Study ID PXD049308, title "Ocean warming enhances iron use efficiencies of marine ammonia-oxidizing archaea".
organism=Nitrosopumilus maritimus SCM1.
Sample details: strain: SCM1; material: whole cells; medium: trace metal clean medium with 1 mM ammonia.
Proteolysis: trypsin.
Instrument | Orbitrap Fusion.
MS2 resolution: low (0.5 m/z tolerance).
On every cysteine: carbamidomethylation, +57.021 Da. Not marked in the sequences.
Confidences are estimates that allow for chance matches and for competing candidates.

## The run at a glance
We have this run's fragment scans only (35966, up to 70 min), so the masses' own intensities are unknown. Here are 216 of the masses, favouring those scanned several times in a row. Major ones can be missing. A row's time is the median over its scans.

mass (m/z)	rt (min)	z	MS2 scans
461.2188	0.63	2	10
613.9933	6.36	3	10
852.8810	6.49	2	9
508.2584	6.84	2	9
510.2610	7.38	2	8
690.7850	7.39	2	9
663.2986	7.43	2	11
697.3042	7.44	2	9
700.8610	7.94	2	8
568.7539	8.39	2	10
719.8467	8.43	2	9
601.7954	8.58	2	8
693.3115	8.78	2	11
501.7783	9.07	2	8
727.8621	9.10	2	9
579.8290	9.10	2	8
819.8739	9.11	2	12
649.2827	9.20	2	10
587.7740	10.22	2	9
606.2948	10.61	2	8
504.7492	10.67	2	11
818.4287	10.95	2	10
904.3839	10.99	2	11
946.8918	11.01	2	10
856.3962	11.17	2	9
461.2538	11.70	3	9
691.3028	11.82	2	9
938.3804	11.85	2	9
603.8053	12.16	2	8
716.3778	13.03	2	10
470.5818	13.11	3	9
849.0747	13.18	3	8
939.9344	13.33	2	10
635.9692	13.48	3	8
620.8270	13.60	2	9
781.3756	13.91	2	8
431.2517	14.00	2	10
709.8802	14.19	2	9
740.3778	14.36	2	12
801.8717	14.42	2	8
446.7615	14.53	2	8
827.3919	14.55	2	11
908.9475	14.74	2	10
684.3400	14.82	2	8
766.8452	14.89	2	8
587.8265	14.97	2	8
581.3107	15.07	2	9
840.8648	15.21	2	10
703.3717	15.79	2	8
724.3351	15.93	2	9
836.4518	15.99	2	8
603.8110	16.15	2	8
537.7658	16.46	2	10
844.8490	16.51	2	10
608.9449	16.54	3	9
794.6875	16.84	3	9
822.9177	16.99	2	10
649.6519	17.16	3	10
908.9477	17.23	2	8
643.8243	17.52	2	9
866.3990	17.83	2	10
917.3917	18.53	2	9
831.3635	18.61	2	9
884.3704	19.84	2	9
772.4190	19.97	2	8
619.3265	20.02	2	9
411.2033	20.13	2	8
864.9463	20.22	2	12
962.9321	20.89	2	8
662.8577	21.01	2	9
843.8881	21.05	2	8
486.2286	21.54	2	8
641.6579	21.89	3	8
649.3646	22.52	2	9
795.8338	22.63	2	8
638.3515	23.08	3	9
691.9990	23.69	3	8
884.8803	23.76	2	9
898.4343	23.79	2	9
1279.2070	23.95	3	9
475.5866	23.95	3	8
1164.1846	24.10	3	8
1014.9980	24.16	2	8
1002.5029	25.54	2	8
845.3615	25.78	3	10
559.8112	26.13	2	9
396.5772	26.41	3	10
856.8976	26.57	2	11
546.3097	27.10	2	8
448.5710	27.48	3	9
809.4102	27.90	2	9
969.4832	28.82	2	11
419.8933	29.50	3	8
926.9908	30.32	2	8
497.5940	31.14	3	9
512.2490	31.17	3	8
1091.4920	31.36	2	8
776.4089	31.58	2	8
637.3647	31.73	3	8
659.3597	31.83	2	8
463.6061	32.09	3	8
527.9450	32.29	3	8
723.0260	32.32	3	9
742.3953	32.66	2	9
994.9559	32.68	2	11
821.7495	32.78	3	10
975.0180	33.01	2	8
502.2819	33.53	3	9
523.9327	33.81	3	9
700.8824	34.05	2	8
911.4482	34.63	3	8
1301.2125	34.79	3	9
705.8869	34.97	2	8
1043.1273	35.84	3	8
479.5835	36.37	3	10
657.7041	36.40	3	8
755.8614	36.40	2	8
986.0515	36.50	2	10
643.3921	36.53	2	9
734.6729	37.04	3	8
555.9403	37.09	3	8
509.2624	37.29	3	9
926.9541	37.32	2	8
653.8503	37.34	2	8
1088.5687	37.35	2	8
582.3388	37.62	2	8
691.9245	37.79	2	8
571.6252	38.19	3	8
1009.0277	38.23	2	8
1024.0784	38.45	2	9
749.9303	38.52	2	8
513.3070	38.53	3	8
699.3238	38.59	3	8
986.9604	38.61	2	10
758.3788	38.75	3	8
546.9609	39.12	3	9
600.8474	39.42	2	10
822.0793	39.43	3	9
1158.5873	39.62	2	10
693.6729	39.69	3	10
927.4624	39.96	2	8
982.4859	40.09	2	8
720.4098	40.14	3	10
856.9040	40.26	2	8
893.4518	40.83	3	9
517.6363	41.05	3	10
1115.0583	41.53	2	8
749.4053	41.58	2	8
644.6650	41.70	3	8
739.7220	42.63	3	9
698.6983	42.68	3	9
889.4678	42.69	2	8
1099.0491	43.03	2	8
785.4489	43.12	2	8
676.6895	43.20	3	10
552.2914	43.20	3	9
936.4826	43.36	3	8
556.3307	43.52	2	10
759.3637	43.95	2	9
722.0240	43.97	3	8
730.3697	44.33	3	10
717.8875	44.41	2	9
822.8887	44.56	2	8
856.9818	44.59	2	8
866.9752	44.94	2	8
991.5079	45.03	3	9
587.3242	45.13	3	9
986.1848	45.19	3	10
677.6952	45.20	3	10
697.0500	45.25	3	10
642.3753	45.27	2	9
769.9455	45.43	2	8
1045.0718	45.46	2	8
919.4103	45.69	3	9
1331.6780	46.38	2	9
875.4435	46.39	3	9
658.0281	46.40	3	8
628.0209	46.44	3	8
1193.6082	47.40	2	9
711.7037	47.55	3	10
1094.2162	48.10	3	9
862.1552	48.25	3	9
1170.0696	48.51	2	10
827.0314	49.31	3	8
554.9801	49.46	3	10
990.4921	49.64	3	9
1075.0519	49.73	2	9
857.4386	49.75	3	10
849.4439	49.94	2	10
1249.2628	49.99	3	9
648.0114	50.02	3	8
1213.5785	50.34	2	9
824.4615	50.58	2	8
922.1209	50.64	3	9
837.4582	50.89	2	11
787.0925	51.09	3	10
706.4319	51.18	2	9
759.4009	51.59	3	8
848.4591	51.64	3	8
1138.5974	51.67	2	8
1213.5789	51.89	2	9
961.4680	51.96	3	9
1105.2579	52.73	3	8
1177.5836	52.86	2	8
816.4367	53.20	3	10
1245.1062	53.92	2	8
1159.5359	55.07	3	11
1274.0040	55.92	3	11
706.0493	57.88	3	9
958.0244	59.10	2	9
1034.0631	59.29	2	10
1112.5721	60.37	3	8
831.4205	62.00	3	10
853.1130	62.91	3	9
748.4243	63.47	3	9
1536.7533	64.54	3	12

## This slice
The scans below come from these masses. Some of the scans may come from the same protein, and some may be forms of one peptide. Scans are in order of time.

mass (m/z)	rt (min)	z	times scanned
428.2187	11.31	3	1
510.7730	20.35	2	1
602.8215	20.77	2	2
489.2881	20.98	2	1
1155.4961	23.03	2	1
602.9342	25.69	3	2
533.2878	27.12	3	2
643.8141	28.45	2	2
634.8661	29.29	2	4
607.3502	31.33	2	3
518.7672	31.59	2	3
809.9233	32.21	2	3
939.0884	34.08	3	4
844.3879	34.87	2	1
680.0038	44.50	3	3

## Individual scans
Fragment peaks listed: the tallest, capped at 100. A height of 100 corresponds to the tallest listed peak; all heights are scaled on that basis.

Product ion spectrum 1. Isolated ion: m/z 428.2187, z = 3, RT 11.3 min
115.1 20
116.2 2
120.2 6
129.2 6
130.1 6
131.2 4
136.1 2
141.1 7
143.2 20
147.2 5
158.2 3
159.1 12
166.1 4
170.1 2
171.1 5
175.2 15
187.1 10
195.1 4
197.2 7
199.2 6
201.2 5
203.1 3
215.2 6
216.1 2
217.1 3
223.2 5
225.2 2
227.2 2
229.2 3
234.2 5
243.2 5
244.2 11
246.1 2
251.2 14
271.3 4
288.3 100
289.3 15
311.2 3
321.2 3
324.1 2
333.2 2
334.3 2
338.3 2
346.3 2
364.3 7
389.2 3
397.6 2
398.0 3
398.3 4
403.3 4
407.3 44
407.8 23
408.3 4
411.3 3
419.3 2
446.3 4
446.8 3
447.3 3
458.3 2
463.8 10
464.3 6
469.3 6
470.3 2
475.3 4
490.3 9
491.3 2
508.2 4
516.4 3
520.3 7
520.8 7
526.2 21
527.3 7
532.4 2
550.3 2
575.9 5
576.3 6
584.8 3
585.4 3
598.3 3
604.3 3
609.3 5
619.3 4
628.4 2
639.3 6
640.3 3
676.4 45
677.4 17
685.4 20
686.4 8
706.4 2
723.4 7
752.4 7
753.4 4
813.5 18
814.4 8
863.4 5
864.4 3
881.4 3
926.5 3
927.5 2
Fragment ions: y1 +R = 175.2, y2 +I = 288.3, y3 +D = 403.3, y4 +S = 490.3, y5 +E = 619.3, y6 +G = 676.4, y7 +H = 813.5, y7^2 = 407.3, y8 +L = 926.5, y8^2 = 463.8, b2 +GG = 115.1, b3 +E = 244.2, y4 M+1 = 491.3, y6 M+1 = 677.4, y7 M+1 = 814.4, y8 M+1 = 927.5
Possible identities:
1) GGELLHGESDIR, probability 0.99
Source protein: histidine kinase (Nmar_1766, A9A3W2)

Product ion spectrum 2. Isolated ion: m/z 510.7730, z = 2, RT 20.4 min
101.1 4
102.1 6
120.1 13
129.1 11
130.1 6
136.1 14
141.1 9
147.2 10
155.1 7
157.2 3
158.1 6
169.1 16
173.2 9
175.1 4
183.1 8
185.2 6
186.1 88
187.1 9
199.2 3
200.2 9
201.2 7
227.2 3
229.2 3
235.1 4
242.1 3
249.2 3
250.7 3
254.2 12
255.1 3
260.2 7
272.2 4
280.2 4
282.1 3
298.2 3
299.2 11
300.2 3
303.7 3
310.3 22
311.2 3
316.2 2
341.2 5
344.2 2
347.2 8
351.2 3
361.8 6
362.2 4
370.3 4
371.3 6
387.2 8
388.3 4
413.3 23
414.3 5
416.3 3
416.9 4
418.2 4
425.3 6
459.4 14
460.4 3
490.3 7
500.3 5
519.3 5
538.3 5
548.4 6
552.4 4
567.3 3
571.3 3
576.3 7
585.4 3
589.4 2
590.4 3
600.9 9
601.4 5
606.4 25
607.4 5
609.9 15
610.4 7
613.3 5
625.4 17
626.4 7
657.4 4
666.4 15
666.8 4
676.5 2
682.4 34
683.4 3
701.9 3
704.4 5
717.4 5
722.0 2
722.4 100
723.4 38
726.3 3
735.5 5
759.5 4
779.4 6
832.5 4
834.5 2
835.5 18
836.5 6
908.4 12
Fragment ions: y1 +K = 147.2, y2 +Y = 310.3, y3 +D = 425.3, y4 +L = 538.3, y5 +S = 625.4, y6 +P = 722.4, y7 +L = 835.5, b2 +AN = 186.1, b3 +L = 299.2, y1-18 = 129.1, y6-18 = 704.4, b2-17 = 169.1, b3-17 = 282.1, a2 = 158.1, imm. Y = 136.1, y5 M+1 = 626.4, y6 M+1 = 723.4, y7 M+1 = 836.5
Possible identities:
1) ANLPSLDYK, probability 0.99
Source protein: histidine kinase (Nmar_1766, A9A3W2)

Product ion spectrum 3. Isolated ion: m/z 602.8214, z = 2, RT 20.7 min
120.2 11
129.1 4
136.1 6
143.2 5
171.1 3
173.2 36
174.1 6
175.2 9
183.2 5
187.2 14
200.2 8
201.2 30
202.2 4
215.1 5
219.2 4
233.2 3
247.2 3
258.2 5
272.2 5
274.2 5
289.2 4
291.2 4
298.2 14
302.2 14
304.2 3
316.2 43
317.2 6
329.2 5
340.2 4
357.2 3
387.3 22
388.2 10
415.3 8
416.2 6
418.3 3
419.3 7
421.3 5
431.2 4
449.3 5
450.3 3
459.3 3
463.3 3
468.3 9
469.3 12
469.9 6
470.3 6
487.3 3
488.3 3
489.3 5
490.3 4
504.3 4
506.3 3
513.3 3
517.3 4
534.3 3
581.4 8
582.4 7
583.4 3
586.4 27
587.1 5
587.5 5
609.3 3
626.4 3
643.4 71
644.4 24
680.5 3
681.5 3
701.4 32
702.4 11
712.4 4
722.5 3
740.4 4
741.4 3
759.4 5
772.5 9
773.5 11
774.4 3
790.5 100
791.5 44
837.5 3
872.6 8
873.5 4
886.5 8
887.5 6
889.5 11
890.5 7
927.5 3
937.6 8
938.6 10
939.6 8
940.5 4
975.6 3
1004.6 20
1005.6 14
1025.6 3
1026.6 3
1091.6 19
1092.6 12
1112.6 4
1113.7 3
Fragment ions: y1 +R = 175.2, y2 +N = 289.2, y4 +TV = 489.3, y5 +P = 586.4, y6 +G = 643.4, y7 +F = 790.5, y8 +V = 889.5, y9 +D = 1004.6, y10 +S = 1091.6, b2 +IS = 201.2, b3 +D = 316.2, b4 +V = 415.3, y2-17 = 272.2, y6-17 = 626.4, y7-18 = 772.5, y7-17 = 773.5, b2-18 = 183.2, b3-18 = 298.2, a2 = 173.2, a4 = 387.3, imm. F = 120.2, y6 M+1 = 644.4, y7-17 M+1 = 774.4, y7 M+1 = 791.5, y8 M+1 = 890.5, y9 M+1 = 1005.6, y10 M+1 = 1092.6
Possible identities:
1) ISDVFGPTVNR, probability 0.99
Source protein: histidine kinase (Nmar_1766, A9A3W2)

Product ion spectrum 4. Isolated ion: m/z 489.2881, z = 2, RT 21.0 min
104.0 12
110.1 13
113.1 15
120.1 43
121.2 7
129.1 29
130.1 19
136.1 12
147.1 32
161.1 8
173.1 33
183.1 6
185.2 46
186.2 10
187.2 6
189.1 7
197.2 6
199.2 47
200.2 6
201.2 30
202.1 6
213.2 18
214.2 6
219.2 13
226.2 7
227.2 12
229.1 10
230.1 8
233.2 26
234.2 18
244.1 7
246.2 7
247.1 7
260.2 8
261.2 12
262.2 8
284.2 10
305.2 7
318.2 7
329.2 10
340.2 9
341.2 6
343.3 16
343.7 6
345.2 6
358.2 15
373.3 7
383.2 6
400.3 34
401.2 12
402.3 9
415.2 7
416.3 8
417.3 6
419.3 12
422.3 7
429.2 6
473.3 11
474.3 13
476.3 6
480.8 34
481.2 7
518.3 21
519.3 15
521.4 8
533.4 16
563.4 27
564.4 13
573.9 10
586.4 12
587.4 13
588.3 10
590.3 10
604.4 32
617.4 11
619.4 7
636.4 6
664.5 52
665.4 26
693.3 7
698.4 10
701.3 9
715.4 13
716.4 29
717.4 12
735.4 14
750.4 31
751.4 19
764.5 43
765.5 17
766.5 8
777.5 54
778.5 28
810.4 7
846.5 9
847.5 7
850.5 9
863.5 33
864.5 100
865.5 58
Fragment ions: y1 +K = 147.1, y2 +V = 246.2, y3 +P = 343.3, y4 +G = 400.3, y5 +Y = 563.4, y6 +T = 664.5, y7 +L = 777.5, y8 +S = 864.5, b2 +IS = 201.2, b4 +LT = 415.2, y1-18 = 129.1, y4-17 = 383.2, y8-18 = 846.5, b2-18 = 183.1, b6-18 = 617.4, a2 = 173.1, imm. Y = 136.1, y4 M+1 = 401.2, y5 M+1 = 564.4, y6 M+1 = 665.4, y7 M+1 = 778.5, y8 M+1 = 865.5
Possible identities:
1) ISLTYGPVK, probability 0.99
Source protein: histidine kinase (Nmar_1766, A9A3W2)

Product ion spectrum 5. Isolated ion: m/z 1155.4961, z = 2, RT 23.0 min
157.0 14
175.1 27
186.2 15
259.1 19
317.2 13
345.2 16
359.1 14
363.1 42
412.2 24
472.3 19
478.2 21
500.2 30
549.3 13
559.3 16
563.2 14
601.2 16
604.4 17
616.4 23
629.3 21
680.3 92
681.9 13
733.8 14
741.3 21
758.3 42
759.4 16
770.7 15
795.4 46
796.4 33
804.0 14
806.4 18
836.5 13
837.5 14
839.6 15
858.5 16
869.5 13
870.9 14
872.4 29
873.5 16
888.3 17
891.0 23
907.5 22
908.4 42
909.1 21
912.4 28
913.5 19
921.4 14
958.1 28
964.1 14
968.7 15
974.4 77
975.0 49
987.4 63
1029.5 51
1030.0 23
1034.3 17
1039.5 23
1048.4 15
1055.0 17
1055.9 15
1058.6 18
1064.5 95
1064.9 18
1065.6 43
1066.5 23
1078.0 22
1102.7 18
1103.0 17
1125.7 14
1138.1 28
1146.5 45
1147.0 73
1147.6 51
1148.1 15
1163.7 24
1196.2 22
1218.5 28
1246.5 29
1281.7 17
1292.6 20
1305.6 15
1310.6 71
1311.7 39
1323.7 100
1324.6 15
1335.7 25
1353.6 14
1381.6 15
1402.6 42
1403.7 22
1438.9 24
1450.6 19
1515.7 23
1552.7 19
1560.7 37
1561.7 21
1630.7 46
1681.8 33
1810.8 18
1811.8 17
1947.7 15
Fragment ions: y1 +R = 175.1, y4 +DST = 478.2, y5 +A = 549.3, y6 +M = 680.3, y7 +D = 795.4, y8 +I = 908.4, y10 +GV = 1064.5, y11 +V = 1163.7, y12 +C = 1323.7, y14 +ND = 1552.7, y15 +E = 1681.8, y16 +E = 1810.8, b4 = 500.2, b5 +E = 629.3, b6 +E = 758.3, b7 +N = 872.4, b8 +D = 987.4, b10 +CV = 1246.5, b12 +GV = 1402.6, b13 +I = 1515.7, b14 +D = 1630.7, y12-18 = 1305.6, b6-17 = 741.3, a4 = 472.3, a5 = 601.2, a10 = 1218.5, y3-18 or b3-18 = 345.2, b3 or y3 = 363.1, y17^2 or b17^2 = 974.4, b17 or y17 = 1947.7, parent-18^2 = 1146.5, b6 M+1 = 759.4, b7 M+1 = 873.5, y12 M+1 = 1324.6, b12 M+1 = 1403.7, y16 M+1 = 1811.8
Possible identities:
1) FSQHEENDCVGVIDMADSTR, probability 0.99
Source protein: histidine kinase (Nmar_1766, A9A3W2)

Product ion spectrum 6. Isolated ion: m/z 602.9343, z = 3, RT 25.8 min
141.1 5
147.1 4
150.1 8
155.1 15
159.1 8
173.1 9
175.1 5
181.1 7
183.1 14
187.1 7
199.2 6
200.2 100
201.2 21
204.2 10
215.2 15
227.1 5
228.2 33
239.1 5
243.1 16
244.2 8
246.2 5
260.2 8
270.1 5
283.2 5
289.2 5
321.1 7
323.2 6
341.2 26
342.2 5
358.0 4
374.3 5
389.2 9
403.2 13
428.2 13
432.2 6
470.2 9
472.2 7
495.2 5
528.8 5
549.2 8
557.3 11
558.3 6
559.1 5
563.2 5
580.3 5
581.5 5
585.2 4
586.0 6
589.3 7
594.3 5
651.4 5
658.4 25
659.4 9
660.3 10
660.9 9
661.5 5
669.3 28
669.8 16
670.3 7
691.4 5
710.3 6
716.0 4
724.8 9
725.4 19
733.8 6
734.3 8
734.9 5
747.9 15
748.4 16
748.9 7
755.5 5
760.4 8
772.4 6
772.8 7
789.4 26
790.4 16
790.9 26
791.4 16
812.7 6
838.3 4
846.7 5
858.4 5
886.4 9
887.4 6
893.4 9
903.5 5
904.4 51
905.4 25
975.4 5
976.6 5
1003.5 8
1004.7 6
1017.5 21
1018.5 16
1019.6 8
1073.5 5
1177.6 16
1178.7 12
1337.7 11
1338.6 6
Fragment ions: y1 +K = 147.1, y2 +G = 204.2, y4 +SH = 428.2, y5 +E = 557.3, y6 +T = 658.4, y7 +M = 789.4, y8 +D = 904.4, y9 +L = 1017.5, y10 +C = 1177.6, y10^2 = 589.3, y11 +C = 1337.7, y11^2 = 669.3, b2 +NI = 228.2, b4 +LE = 470.2, b7 +CCL = 903.5, y2-17 = 187.1, y11-18^2 = 660.3, a2 = 200.2, y3 or b3 = 341.2, b12-18^2 or y12-18^2 = 724.8, y8-18 or b7-17 = 886.4, y6 M+1 = 659.4, y8 M+1 = 905.4, y10 M+1 = 1178.7, y11 M+1 = 1338.6
Possible identities:
1) NILECCLDMTESHGK, probability 0.99
Source protein: histidine kinase (Nmar_1766, A9A3W2)

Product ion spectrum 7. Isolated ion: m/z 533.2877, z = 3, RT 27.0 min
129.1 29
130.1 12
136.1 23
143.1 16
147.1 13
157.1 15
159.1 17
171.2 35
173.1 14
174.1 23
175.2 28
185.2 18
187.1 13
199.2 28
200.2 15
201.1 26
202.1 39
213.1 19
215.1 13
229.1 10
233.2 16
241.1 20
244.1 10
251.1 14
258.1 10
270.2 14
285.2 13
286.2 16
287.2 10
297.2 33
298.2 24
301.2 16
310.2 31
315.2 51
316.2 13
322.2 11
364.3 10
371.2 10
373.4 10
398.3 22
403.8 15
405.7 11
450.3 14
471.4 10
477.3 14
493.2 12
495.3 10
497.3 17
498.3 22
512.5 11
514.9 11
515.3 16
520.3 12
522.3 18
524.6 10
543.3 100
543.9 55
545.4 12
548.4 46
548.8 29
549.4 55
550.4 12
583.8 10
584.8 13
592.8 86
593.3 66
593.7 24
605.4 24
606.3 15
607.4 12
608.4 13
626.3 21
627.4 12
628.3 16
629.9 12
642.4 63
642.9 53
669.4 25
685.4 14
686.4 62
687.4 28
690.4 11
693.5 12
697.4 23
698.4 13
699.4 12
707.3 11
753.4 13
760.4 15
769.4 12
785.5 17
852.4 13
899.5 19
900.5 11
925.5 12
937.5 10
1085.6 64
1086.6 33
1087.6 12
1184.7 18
Fragment ions: y1 +R = 175.2, y2 +F = 322.2, y4 +NI = 549.4, y5 +H = 686.4, y6 +V = 785.5, y7 +N = 899.5, y7^2 = 450.3, y8^2 +E = 514.9, y9 +G = 1085.6, y9^2 = 543.3, y10 +V = 1184.7, y10^2 = 592.8, y11^2 +V = 642.4, b2 +NS = 202.1, b3 +I = 315.2, y5-17 = 669.4, b3-18 = 297.2, a2 = 174.1, b5-18 or y13^3 = 495.3, y4 M+1 = 550.4, y5 M+1 = 687.4, y7 M+1 = 900.5, y9 M+1 = 1086.6
Possible identities:
1) NSIVVGENVHNIFR, probability 0.99
Source protein: histidine kinase (Nmar_1766, A9A3W2)

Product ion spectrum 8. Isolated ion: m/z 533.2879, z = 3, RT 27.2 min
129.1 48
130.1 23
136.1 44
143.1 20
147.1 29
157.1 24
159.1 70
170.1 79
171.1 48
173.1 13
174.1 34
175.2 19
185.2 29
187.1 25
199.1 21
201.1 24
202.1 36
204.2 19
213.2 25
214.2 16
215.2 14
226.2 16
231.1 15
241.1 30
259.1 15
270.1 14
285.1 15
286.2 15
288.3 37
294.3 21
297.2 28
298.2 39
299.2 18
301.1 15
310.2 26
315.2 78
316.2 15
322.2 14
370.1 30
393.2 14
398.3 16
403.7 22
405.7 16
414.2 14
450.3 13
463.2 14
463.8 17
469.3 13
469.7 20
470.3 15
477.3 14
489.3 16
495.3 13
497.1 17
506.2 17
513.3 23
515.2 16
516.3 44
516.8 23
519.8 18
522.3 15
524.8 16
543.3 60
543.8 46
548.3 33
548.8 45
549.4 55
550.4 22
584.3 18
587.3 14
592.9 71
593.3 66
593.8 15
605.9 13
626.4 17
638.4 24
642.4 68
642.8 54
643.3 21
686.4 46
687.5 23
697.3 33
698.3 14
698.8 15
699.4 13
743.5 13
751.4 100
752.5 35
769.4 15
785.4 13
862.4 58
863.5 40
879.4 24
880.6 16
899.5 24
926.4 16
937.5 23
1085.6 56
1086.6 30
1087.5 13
Same precursor as scan 7 and at about the same time. Recurring here: scan 7's y5, y6, y7, y7^2, y9, y9^2, y10^2 and y11^2.
Fragment ions: y1 +R = 175.2, y2 +F = 322.2, y4 +NI = 549.4, y5 +H = 686.4, y6 +V = 785.4, y7 +N = 899.5, y7^2 = 450.3, y9 +GE = 1085.6, y9^2 = 543.3, y10^2 +V = 592.9, y11^2 +V = 642.4, y12^2 +I = 698.8, b2 +NS = 202.1, b3 +I = 315.2, b4 +V = 414.2, b5 +V = 513.3, y1-18 = 157.1, b3-17 = 298.2, a2 = 174.1, y4 M+1 = 550.4, y5 M+1 = 687.5, y9 M+1 = 1086.6
Possible identities:
1) NSIVVGENVHNIFR, probability 0.99
Source protein: histidine kinase (Nmar_1766, A9A3W2)

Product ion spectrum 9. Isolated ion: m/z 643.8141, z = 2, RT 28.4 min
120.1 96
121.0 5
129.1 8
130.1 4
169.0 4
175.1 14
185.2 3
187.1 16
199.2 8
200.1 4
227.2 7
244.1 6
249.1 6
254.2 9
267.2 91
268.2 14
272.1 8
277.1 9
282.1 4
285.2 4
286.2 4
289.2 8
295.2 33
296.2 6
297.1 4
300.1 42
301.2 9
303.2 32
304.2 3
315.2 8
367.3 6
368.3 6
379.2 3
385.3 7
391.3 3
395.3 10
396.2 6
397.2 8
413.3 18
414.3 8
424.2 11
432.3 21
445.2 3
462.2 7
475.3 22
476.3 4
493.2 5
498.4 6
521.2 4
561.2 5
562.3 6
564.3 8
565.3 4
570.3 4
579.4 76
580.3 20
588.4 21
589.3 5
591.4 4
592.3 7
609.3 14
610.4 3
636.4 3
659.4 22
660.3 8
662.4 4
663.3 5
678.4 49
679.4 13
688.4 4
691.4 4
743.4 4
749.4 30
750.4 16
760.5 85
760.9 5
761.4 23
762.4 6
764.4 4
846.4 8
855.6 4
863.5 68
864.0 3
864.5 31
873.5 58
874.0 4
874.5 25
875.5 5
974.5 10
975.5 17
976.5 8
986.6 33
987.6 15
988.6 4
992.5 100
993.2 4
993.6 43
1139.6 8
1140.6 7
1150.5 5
Fragment ions: y1 +R = 175.1, y2 +Q = 303.2, y3 +E = 432.3, y4 +F = 579.4, y5 +V = 678.4, y6 +A = 749.4, y7 +N = 863.5, y8 +E = 992.5, y9 +F = 1139.6, y9^2 = 570.3, b2 +FF = 295.2, b3 +E = 424.2, b5 +NA = 609.3, b7 +VF = 855.6, y2-18 = 285.2, y2-17 = 286.2, y4-17 = 562.3, y8-18 = 974.5, y8-17 = 975.5, b2-18 = 277.1, b4-17 = 521.2, b5-18 = 591.4, b5-17 = 592.3, b6-17 = 691.4, a2 = 267.2, y4 M+1 = 580.3, b5 M+1 = 610.4, y5 M+1 = 679.4, y6 M+1 = 750.4, y8-17 M+1 = 976.5, y9 M+1 = 1140.6
Possible identities:
1) FFENAVFEQR, probability 0.99
Source protein: histidine kinase (Nmar_1766, A9A3W2)

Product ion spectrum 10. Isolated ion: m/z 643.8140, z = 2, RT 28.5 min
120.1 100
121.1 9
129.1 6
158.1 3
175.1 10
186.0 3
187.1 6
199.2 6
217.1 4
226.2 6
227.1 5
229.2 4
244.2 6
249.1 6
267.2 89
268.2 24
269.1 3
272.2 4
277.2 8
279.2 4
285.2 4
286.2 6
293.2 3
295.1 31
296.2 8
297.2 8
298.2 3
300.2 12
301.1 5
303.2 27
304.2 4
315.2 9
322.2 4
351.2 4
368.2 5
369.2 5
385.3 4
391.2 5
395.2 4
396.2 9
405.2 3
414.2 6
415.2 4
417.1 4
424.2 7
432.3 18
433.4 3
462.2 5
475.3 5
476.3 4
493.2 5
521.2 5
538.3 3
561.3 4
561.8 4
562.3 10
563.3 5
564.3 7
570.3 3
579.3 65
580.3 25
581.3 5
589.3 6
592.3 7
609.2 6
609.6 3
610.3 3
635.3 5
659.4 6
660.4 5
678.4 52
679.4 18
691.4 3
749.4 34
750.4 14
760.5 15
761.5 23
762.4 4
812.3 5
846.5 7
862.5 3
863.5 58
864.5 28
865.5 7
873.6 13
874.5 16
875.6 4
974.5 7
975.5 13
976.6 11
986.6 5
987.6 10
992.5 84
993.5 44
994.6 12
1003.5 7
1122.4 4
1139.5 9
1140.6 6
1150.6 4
The same precursor as scan 9 and at about the same time. The peaks in common include scan 9's y3, y4, y5, y6, y7, y8, y9 and y9^2.
Fragment ions: y1 +R = 175.1, y2 +Q = 303.2, y3 +E = 432.3, y4 +F = 579.3, y5 +V = 678.4, y6 +A = 749.4, y7 +N = 863.5, y8 +E = 992.5, y9 +F = 1139.5, y9^2 = 570.3, b2 +FF = 295.1, b3 +E = 424.2, b4 +N = 538.3, y1-17 = 158.1, y2-18 = 285.2, y2-17 = 286.2, y3-18 = 414.2, y4-17 = 562.3, y7-17 = 846.5, y8-18 = 974.5, y8-17 = 975.5, b2-18 = 277.2, b4-17 = 521.2, b5-17 = 592.3, b6-17 = 691.4, a2 = 267.2, a3 = 396.2, y3 M+1 = 433.4, y4-17 M+1 = 563.3, y4 M+1 = 580.3, y5 M+1 = 679.4, y6 M+1 = 750.4, y7 M+1 = 864.5, y8 M+1 = 993.5, y9 M+1 = 1140.6
Possible identities:
1) FFENAVFEQR, probability 0.99
Source protein: histidine kinase (Nmar_1766, A9A3W2)

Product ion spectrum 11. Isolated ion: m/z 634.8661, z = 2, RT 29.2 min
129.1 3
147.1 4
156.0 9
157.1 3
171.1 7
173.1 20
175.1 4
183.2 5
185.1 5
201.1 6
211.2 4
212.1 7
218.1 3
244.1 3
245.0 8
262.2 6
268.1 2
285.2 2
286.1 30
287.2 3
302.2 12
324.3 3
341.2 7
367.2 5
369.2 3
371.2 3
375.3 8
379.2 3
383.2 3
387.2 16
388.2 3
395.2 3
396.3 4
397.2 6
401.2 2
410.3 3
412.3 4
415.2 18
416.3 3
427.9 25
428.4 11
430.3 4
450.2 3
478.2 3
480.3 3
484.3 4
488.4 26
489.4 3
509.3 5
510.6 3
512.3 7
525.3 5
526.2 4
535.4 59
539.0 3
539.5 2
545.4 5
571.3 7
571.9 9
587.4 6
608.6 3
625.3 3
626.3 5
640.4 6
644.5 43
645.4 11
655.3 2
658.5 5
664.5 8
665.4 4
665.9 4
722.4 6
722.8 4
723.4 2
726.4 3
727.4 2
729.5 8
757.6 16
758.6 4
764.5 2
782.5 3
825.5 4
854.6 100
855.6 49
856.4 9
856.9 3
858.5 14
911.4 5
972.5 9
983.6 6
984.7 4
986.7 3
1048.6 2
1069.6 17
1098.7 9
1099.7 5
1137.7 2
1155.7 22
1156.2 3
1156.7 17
Fragment ions: y1 +R = 175.1, y2 +S = 262.2, y3 +I = 375.3, y4 +I = 488.4, y5 +V = 587.4, y6 +G = 644.5, y7 +I = 757.6, y8 +P = 854.6, y8^2 = 427.9, y9 +E = 983.6, y10 +D = 1098.7, y11 +G = 1155.7, b2 +IG = 171.1, b3 +D = 286.1, b4 +E = 415.2, b5 +P = 512.3, b6 +I = 625.3, y11-18 = 1137.7, b3-18 = 268.1, b4-18 = 397.2, b7-18 = 664.5, a4 = 387.2, a5 = 484.3, b4 M+1 = 416.3, y4 M+1 = 489.4, y6 M+1 = 645.4, b7-18 M+1 = 665.4, y7 M+1 = 758.6, y8 M+1 = 855.6, y9 M+1 = 984.7, y10 M+1 = 1099.7
Possible identities:
1) IGDEPIGVIISR, probability 0.99
Source protein: histidine kinase (Nmar_1766, A9A3W2)

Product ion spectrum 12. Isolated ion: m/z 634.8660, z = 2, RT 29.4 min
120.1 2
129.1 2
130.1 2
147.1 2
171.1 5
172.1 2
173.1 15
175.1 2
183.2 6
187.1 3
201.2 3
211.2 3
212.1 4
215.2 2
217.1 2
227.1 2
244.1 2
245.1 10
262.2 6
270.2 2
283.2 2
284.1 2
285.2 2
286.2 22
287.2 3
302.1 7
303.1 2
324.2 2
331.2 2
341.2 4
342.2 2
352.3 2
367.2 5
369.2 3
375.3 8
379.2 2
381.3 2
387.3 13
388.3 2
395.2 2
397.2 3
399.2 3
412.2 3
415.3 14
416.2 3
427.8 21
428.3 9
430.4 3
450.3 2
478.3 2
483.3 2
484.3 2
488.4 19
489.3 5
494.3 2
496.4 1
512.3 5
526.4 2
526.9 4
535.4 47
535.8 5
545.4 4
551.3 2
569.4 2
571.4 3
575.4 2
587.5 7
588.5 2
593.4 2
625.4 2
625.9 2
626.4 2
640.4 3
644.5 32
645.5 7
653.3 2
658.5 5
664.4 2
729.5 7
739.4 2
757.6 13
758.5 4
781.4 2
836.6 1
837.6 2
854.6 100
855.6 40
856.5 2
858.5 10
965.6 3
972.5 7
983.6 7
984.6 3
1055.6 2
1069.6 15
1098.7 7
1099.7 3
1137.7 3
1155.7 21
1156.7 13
The same precursor as scan 11 and at about the same time. The peaks in common include that scan's y5, y6, y7, y8, y8^2, y9, y10 and y11.
Fragment ions: y1 +R = 175.1, y2 +S = 262.2, y3 +I = 375.3, y4 +I = 488.4, y5 +V = 587.5, y6 +G = 644.5, y7 +I = 757.6, y8 +P = 854.6, y8^2 = 427.8, y9 +E = 983.6, y10 +D = 1098.7, y11 +G = 1155.7, b2 +IG = 171.1, b3 +D = 286.2, b4 +E = 415.3, b5 +P = 512.3, b6 +I = 625.4, b8 +GV = 781.4, y2-17 = 245.1, y8-17 = 837.6, y9-18 = 965.6, y11-18 = 1137.7, b4-18 = 397.2, b7-18 = 664.4, a4 = 387.3, b4 M+1 = 416.2, y4 M+1 = 489.3, y5 M+1 = 588.5, y6 M+1 = 645.5, y7 M+1 = 758.5, y8 M+1 = 855.6, y9 M+1 = 984.6, y10 M+1 = 1099.7, y11 M+1 = 1156.7
Possible identities:
1) IGDEPIGVIISR, probability 0.99
Source protein: histidine kinase (Nmar_1766, A9A3W2)

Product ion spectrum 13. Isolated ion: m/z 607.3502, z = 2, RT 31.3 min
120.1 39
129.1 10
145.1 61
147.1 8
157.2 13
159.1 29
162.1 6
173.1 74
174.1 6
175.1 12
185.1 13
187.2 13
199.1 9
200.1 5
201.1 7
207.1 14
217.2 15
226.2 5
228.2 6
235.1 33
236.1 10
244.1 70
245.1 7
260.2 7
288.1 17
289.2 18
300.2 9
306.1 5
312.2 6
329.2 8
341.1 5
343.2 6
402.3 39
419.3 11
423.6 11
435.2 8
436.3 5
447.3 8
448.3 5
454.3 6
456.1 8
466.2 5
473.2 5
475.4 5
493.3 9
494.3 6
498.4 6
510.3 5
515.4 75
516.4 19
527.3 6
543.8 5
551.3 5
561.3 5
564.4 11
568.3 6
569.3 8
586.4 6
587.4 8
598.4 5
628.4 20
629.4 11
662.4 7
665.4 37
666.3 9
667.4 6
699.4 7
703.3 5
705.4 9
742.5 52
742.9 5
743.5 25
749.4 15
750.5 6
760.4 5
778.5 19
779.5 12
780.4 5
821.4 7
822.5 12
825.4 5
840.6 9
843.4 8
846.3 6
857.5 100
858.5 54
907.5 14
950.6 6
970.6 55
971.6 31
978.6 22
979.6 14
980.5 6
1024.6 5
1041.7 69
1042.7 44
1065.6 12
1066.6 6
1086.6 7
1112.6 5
Fragment ions: y1 +R = 175.1, y2 +N = 289.2, y3 +L = 402.3, y4 +L = 515.4, y5 +I = 628.4, y6 +N = 742.5, y7 +D = 857.5, y8 +L = 970.6, y9 +A = 1041.7, y10 +A = 1112.6, b2 +TA = 173.1, b3 +A = 244.1, b6 +LDN = 586.4, b7 +I = 699.4, y1-18 = 157.2, y4-17 = 498.4, y7-17 = 840.6, y9-17 = 1024.6, b3-18 = 226.2, b5-18 = 454.3, b6-18 = 568.3, b6-17 = 569.3, b9-18 = 907.5, a2 = 145.1, a4 = 329.2, parent-18^2 = 598.4, y4 M+1 = 516.4, y5 M+1 = 629.4, y7 M+1 = 858.5, y8 M+1 = 971.6, y9 M+1 = 1042.7
Possible identities:
1) TAALDNILLNR, probability 0.99
Source protein: histidine kinase (Nmar_1766, A9A3W2)

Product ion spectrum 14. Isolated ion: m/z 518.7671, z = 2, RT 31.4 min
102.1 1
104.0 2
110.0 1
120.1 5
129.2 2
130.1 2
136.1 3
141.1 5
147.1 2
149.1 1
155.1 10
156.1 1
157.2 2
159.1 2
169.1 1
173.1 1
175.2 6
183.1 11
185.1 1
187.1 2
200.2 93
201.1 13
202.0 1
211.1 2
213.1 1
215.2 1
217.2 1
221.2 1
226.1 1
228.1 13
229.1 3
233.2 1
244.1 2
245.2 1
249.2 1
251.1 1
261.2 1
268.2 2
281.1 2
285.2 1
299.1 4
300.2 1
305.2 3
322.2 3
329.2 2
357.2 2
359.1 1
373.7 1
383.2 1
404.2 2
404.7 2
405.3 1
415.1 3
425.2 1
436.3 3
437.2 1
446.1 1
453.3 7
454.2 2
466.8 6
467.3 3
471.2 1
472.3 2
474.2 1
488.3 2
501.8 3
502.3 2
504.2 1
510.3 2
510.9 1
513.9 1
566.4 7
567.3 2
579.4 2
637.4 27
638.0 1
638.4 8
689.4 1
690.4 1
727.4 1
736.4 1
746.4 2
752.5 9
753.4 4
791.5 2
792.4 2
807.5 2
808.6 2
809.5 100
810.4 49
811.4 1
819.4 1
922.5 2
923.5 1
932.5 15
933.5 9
Fragment ions: y1 +R = 175.2, y2 +F = 322.2, y5 +ALM = 637.4, y6 +D = 752.5, y7 +G = 809.5, b2 +NI = 228.1, y1-18 = 157.2, y2-17 = 305.2, y3-17 = 436.3, y7-17 = 792.4, b2-17 = 211.1, a2 = 200.2, imm. F = 120.1, y6 M+1 = 753.4, y7 M+1 = 810.4
Possible identities:
1) NIGDALMFR, probability 0.99
Source protein: histidine kinase (Nmar_1766, A9A3W2)

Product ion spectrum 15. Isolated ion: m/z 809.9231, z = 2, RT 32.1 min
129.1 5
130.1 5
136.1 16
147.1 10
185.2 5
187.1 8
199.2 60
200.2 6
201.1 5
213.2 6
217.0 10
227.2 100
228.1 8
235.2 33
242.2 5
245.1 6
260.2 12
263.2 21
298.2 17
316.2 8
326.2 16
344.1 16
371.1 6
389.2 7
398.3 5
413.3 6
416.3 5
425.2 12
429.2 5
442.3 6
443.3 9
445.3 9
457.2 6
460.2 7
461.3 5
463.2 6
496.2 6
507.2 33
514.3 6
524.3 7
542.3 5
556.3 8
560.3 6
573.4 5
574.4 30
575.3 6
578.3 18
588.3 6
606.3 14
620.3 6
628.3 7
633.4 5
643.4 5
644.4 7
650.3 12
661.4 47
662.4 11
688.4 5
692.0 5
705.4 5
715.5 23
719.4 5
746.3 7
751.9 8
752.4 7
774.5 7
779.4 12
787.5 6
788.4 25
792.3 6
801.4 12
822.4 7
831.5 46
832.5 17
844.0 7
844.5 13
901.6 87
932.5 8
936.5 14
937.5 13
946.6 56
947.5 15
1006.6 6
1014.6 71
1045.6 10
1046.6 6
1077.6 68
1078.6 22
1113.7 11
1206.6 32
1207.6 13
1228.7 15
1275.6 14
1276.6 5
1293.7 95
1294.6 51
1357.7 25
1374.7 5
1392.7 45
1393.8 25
Fragment ions: y1 +K = 147.1, y2 +L = 260.2, y3 +E = 389.2, y5 +GQ = 574.4, y6 +S = 661.4, y7 +L = 774.5, y8 +G = 831.5, y8^2 = 416.3, y9 +D = 946.6, y10 +M = 1077.6, y11 +E = 1206.6, y12 +S = 1293.7, y13 +V = 1392.7, b2 +LL = 227.2, b3 +V = 326.2, b4 +S = 413.3, b5 +E = 542.3, b7 +MD = 788.4, b10 +GLS = 1045.6, y1-18 = 129.1, y1-17 = 130.1, y2-18 = 242.2, y5-18 = 556.3, y6-18 = 643.4, y6-17 = 644.4, y12-18 = 1275.6, y13-18 = 1374.7, b5-18 = 524.3, a2 = 199.2, a3 = 298.2, y5 M+1 = 575.3, y6 M+1 = 662.4, y8 M+1 = 832.5, y9 M+1 = 947.5, b10 M+1 = 1046.6, y10 M+1 = 1078.6, y11 M+1 = 1207.6, y12 M+1 = 1294.6, y13 M+1 = 1393.8
Possible identities:
1) LLVSEMDGLSGQELK, probability 0.99
Source protein: histidine kinase (Nmar_1766, A9A3W2)

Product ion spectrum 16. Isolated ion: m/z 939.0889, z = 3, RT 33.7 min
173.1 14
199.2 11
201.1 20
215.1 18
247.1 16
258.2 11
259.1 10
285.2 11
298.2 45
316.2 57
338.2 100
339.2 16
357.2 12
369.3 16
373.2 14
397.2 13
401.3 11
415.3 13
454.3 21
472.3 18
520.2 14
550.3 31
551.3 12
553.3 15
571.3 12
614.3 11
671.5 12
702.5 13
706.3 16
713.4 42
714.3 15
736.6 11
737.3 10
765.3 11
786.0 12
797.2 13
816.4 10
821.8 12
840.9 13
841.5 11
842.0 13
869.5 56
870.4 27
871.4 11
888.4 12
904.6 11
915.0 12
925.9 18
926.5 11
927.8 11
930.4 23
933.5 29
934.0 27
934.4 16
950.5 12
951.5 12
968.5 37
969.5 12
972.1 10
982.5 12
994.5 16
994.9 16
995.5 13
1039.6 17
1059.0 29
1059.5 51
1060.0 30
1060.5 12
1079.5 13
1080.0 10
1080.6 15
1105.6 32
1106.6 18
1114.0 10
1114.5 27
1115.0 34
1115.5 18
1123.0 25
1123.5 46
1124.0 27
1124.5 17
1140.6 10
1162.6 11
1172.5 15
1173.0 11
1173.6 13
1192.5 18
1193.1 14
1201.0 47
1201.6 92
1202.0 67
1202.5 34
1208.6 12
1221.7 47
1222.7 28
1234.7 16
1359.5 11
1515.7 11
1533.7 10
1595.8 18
Fragment ions: y2 +YR = 338.2, y4 +PD = 550.3, y5 +Y = 713.4, y7 +GV = 869.5, y8 +V = 968.5, y9 +H = 1105.6, y10 +E = 1234.7, y14^2 = 840.9, y16^2 +CF = 994.5, y17^2 +E = 1059.0, y18^2 +Q = 1123.0, y19^2 +V = 1172.5, y20^2 +G = 1201.0, b2 +VD = 215.1, b3 +T = 316.2, b4 +V = 415.3, b5 +G = 472.3, b6 +V = 571.3, y8-18 = 950.5, b3-18 = 298.2, b5-18 = 454.3, b6-18 or y9^2 = 553.3, y4 M+1 = 551.3, y5 M+1 = 714.3, y7 M+1 = 870.4, y8 M+1 = 969.5, y9 M+1 = 1106.6
Possible identities:
1) VDTVGVQECFSNNMEHVGVYPDYR, probability 0.99
Source protein: histidine kinase (Nmar_1766, A9A3W2)

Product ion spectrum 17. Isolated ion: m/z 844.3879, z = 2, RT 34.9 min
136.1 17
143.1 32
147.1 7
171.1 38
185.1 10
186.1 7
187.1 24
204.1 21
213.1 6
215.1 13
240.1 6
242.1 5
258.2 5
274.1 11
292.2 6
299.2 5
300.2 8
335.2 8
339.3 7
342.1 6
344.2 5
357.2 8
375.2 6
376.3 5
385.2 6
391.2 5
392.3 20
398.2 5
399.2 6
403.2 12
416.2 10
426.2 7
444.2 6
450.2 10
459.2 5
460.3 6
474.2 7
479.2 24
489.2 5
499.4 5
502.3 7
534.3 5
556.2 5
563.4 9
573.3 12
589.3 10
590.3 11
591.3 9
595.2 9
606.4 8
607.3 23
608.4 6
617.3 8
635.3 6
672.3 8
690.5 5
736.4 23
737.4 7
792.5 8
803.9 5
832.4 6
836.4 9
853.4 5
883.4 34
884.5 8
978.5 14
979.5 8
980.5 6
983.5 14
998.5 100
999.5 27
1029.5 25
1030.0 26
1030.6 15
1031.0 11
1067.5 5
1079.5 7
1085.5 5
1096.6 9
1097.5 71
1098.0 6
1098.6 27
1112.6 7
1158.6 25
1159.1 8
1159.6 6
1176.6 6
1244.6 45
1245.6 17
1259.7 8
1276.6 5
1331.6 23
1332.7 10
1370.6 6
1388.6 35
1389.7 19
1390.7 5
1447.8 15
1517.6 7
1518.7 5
Fragment ions: y1 +K = 147.1, y2 +G = 204.1, y3 +M = 335.2, y4 +G = 392.3, y5 +S = 479.2, y6 +Q = 607.3, y7 +E = 736.4, y8 +F = 883.4, y9 +D = 998.5, y10 +V = 1097.5, y11 +F = 1244.6, y12 +S = 1331.6, y13 +G = 1388.6, y14 +E = 1517.6, b2 +GL = 171.1, b3 +E = 300.2, b4 +G = 357.2, b5 +S = 444.2, b6 +F = 591.3, b7 +V = 690.5, y2-17 = 187.1, y4-17 = 375.2, y6-18 = 589.3, y6-17 = 590.3, y10-18 = 1079.5, y13-18 = 1370.6, b4-18 = 339.3, b5-18 = 426.2, b6-18 = 573.3, b7-18 = 672.3, a2 = 143.1, a5 = 416.2, a6 = 563.4, y6 M+1 = 608.4, y7 M+1 = 737.4, y8 M+1 = 884.5, y9 M+1 = 999.5, y11 M+1 = 1245.6, y12 M+1 = 1332.7, y13 M+1 = 1389.7, y14 M+1 = 1518.7
Possible identities:
1) GLEGSFVDFEQSGMGK, probability 0.99
Source protein: histidine kinase (Nmar_1766, A9A3W2)

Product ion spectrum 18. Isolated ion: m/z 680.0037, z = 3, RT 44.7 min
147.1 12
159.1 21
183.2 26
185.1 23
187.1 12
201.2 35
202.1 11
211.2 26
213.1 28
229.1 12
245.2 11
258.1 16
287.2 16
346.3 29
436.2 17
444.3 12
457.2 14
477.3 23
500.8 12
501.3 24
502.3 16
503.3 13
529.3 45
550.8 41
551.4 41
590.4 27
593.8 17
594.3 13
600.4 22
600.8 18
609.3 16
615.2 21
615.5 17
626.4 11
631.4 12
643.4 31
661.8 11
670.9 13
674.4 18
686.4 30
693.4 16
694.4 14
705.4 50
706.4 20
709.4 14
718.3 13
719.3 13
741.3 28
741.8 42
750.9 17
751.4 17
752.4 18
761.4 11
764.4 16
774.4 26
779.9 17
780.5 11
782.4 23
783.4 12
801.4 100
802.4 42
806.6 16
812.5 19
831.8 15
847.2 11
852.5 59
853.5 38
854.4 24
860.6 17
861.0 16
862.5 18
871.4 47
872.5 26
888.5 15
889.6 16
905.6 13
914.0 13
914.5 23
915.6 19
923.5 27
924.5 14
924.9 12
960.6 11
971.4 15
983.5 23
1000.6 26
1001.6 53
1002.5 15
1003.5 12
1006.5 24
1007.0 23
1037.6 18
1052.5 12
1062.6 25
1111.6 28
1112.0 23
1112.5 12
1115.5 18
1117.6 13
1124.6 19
Fragment ions: y1 +K = 147.1, y3 +AQ = 346.3, y4 +M = 477.3, y5 +L = 590.4, y6 +D = 705.4, y7 +F = 852.5, y8 +A = 923.5, y9 +N = 1037.6, y10 +S = 1124.6, b6 = 686.4, b7 +D = 801.4, b8 +L = 914.5, b9 +S = 1001.6, b9^2 = 501.3, b10 +N = 1115.5, b11^2 +A = 593.8, b2 or y2-17 = 258.1, y6 M+1 = 706.4, b7 M+1 = 802.4, y7 M+1 = 853.5, y8 M+1 = 924.5, b9 M+1 = 1002.5
Possible identities:
1) TRDEIADLSNAFDLMAQK, probability 0.99
Source protein: histidine kinase (Nmar_1766, A9A3W2)

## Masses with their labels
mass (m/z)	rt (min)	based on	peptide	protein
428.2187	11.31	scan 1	GGELLHGESDIR	histidine kinase (A9A3W2)
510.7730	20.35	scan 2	ANLPSLDYK	histidine kinase (A9A3W2)
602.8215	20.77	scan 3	ISDVFGPTVNR	histidine kinase (A9A3W2)
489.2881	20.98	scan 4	ISLTYGPVK	histidine kinase (A9A3W2)
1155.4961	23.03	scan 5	FSQHEENDCVGVIDMADSTR	histidine kinase (A9A3W2)
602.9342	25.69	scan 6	NILECCLDMTESHGK	histidine kinase (A9A3W2)
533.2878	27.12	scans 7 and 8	NSIVVGENVHNIFR	histidine kinase (A9A3W2)
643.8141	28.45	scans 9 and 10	FFENAVFEQR	histidine kinase (A9A3W2)
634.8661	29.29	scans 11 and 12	IGDEPIGVIISR	histidine kinase (A9A3W2)
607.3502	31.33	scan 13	TAALDNILLNR	histidine kinase (A9A3W2)
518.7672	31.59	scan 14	NIGDALMFR	histidine kinase (A9A3W2)
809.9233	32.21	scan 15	LLVSEMDGLSGQELK	histidine kinase (A9A3W2)
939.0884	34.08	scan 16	VDTVGVQECFSNNMEHVGVYPDYR	histidine kinase (A9A3W2)
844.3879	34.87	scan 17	GLEGSFVDFEQSGMGK	histidine kinase (A9A3W2)
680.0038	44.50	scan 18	TRDEIADLSNAFDLMAQK	histidine kinase (A9A3W2)

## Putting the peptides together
- Scans 1, 2, 3, 4, 5, 6, 7, 8, 9, 10, 11, 12, 13, 14, 15, 16, 17 and 18: 15 peptides of histidine kinase (Nmar_1766, A9A3W2). These scans cover residues 42-53, 79-93, 153-168, 183-194, 197-207, 231-264, 351-368, 394-413, 448-456, 470-484, 492-509, 518-528 and 539-552 of its 591 residues.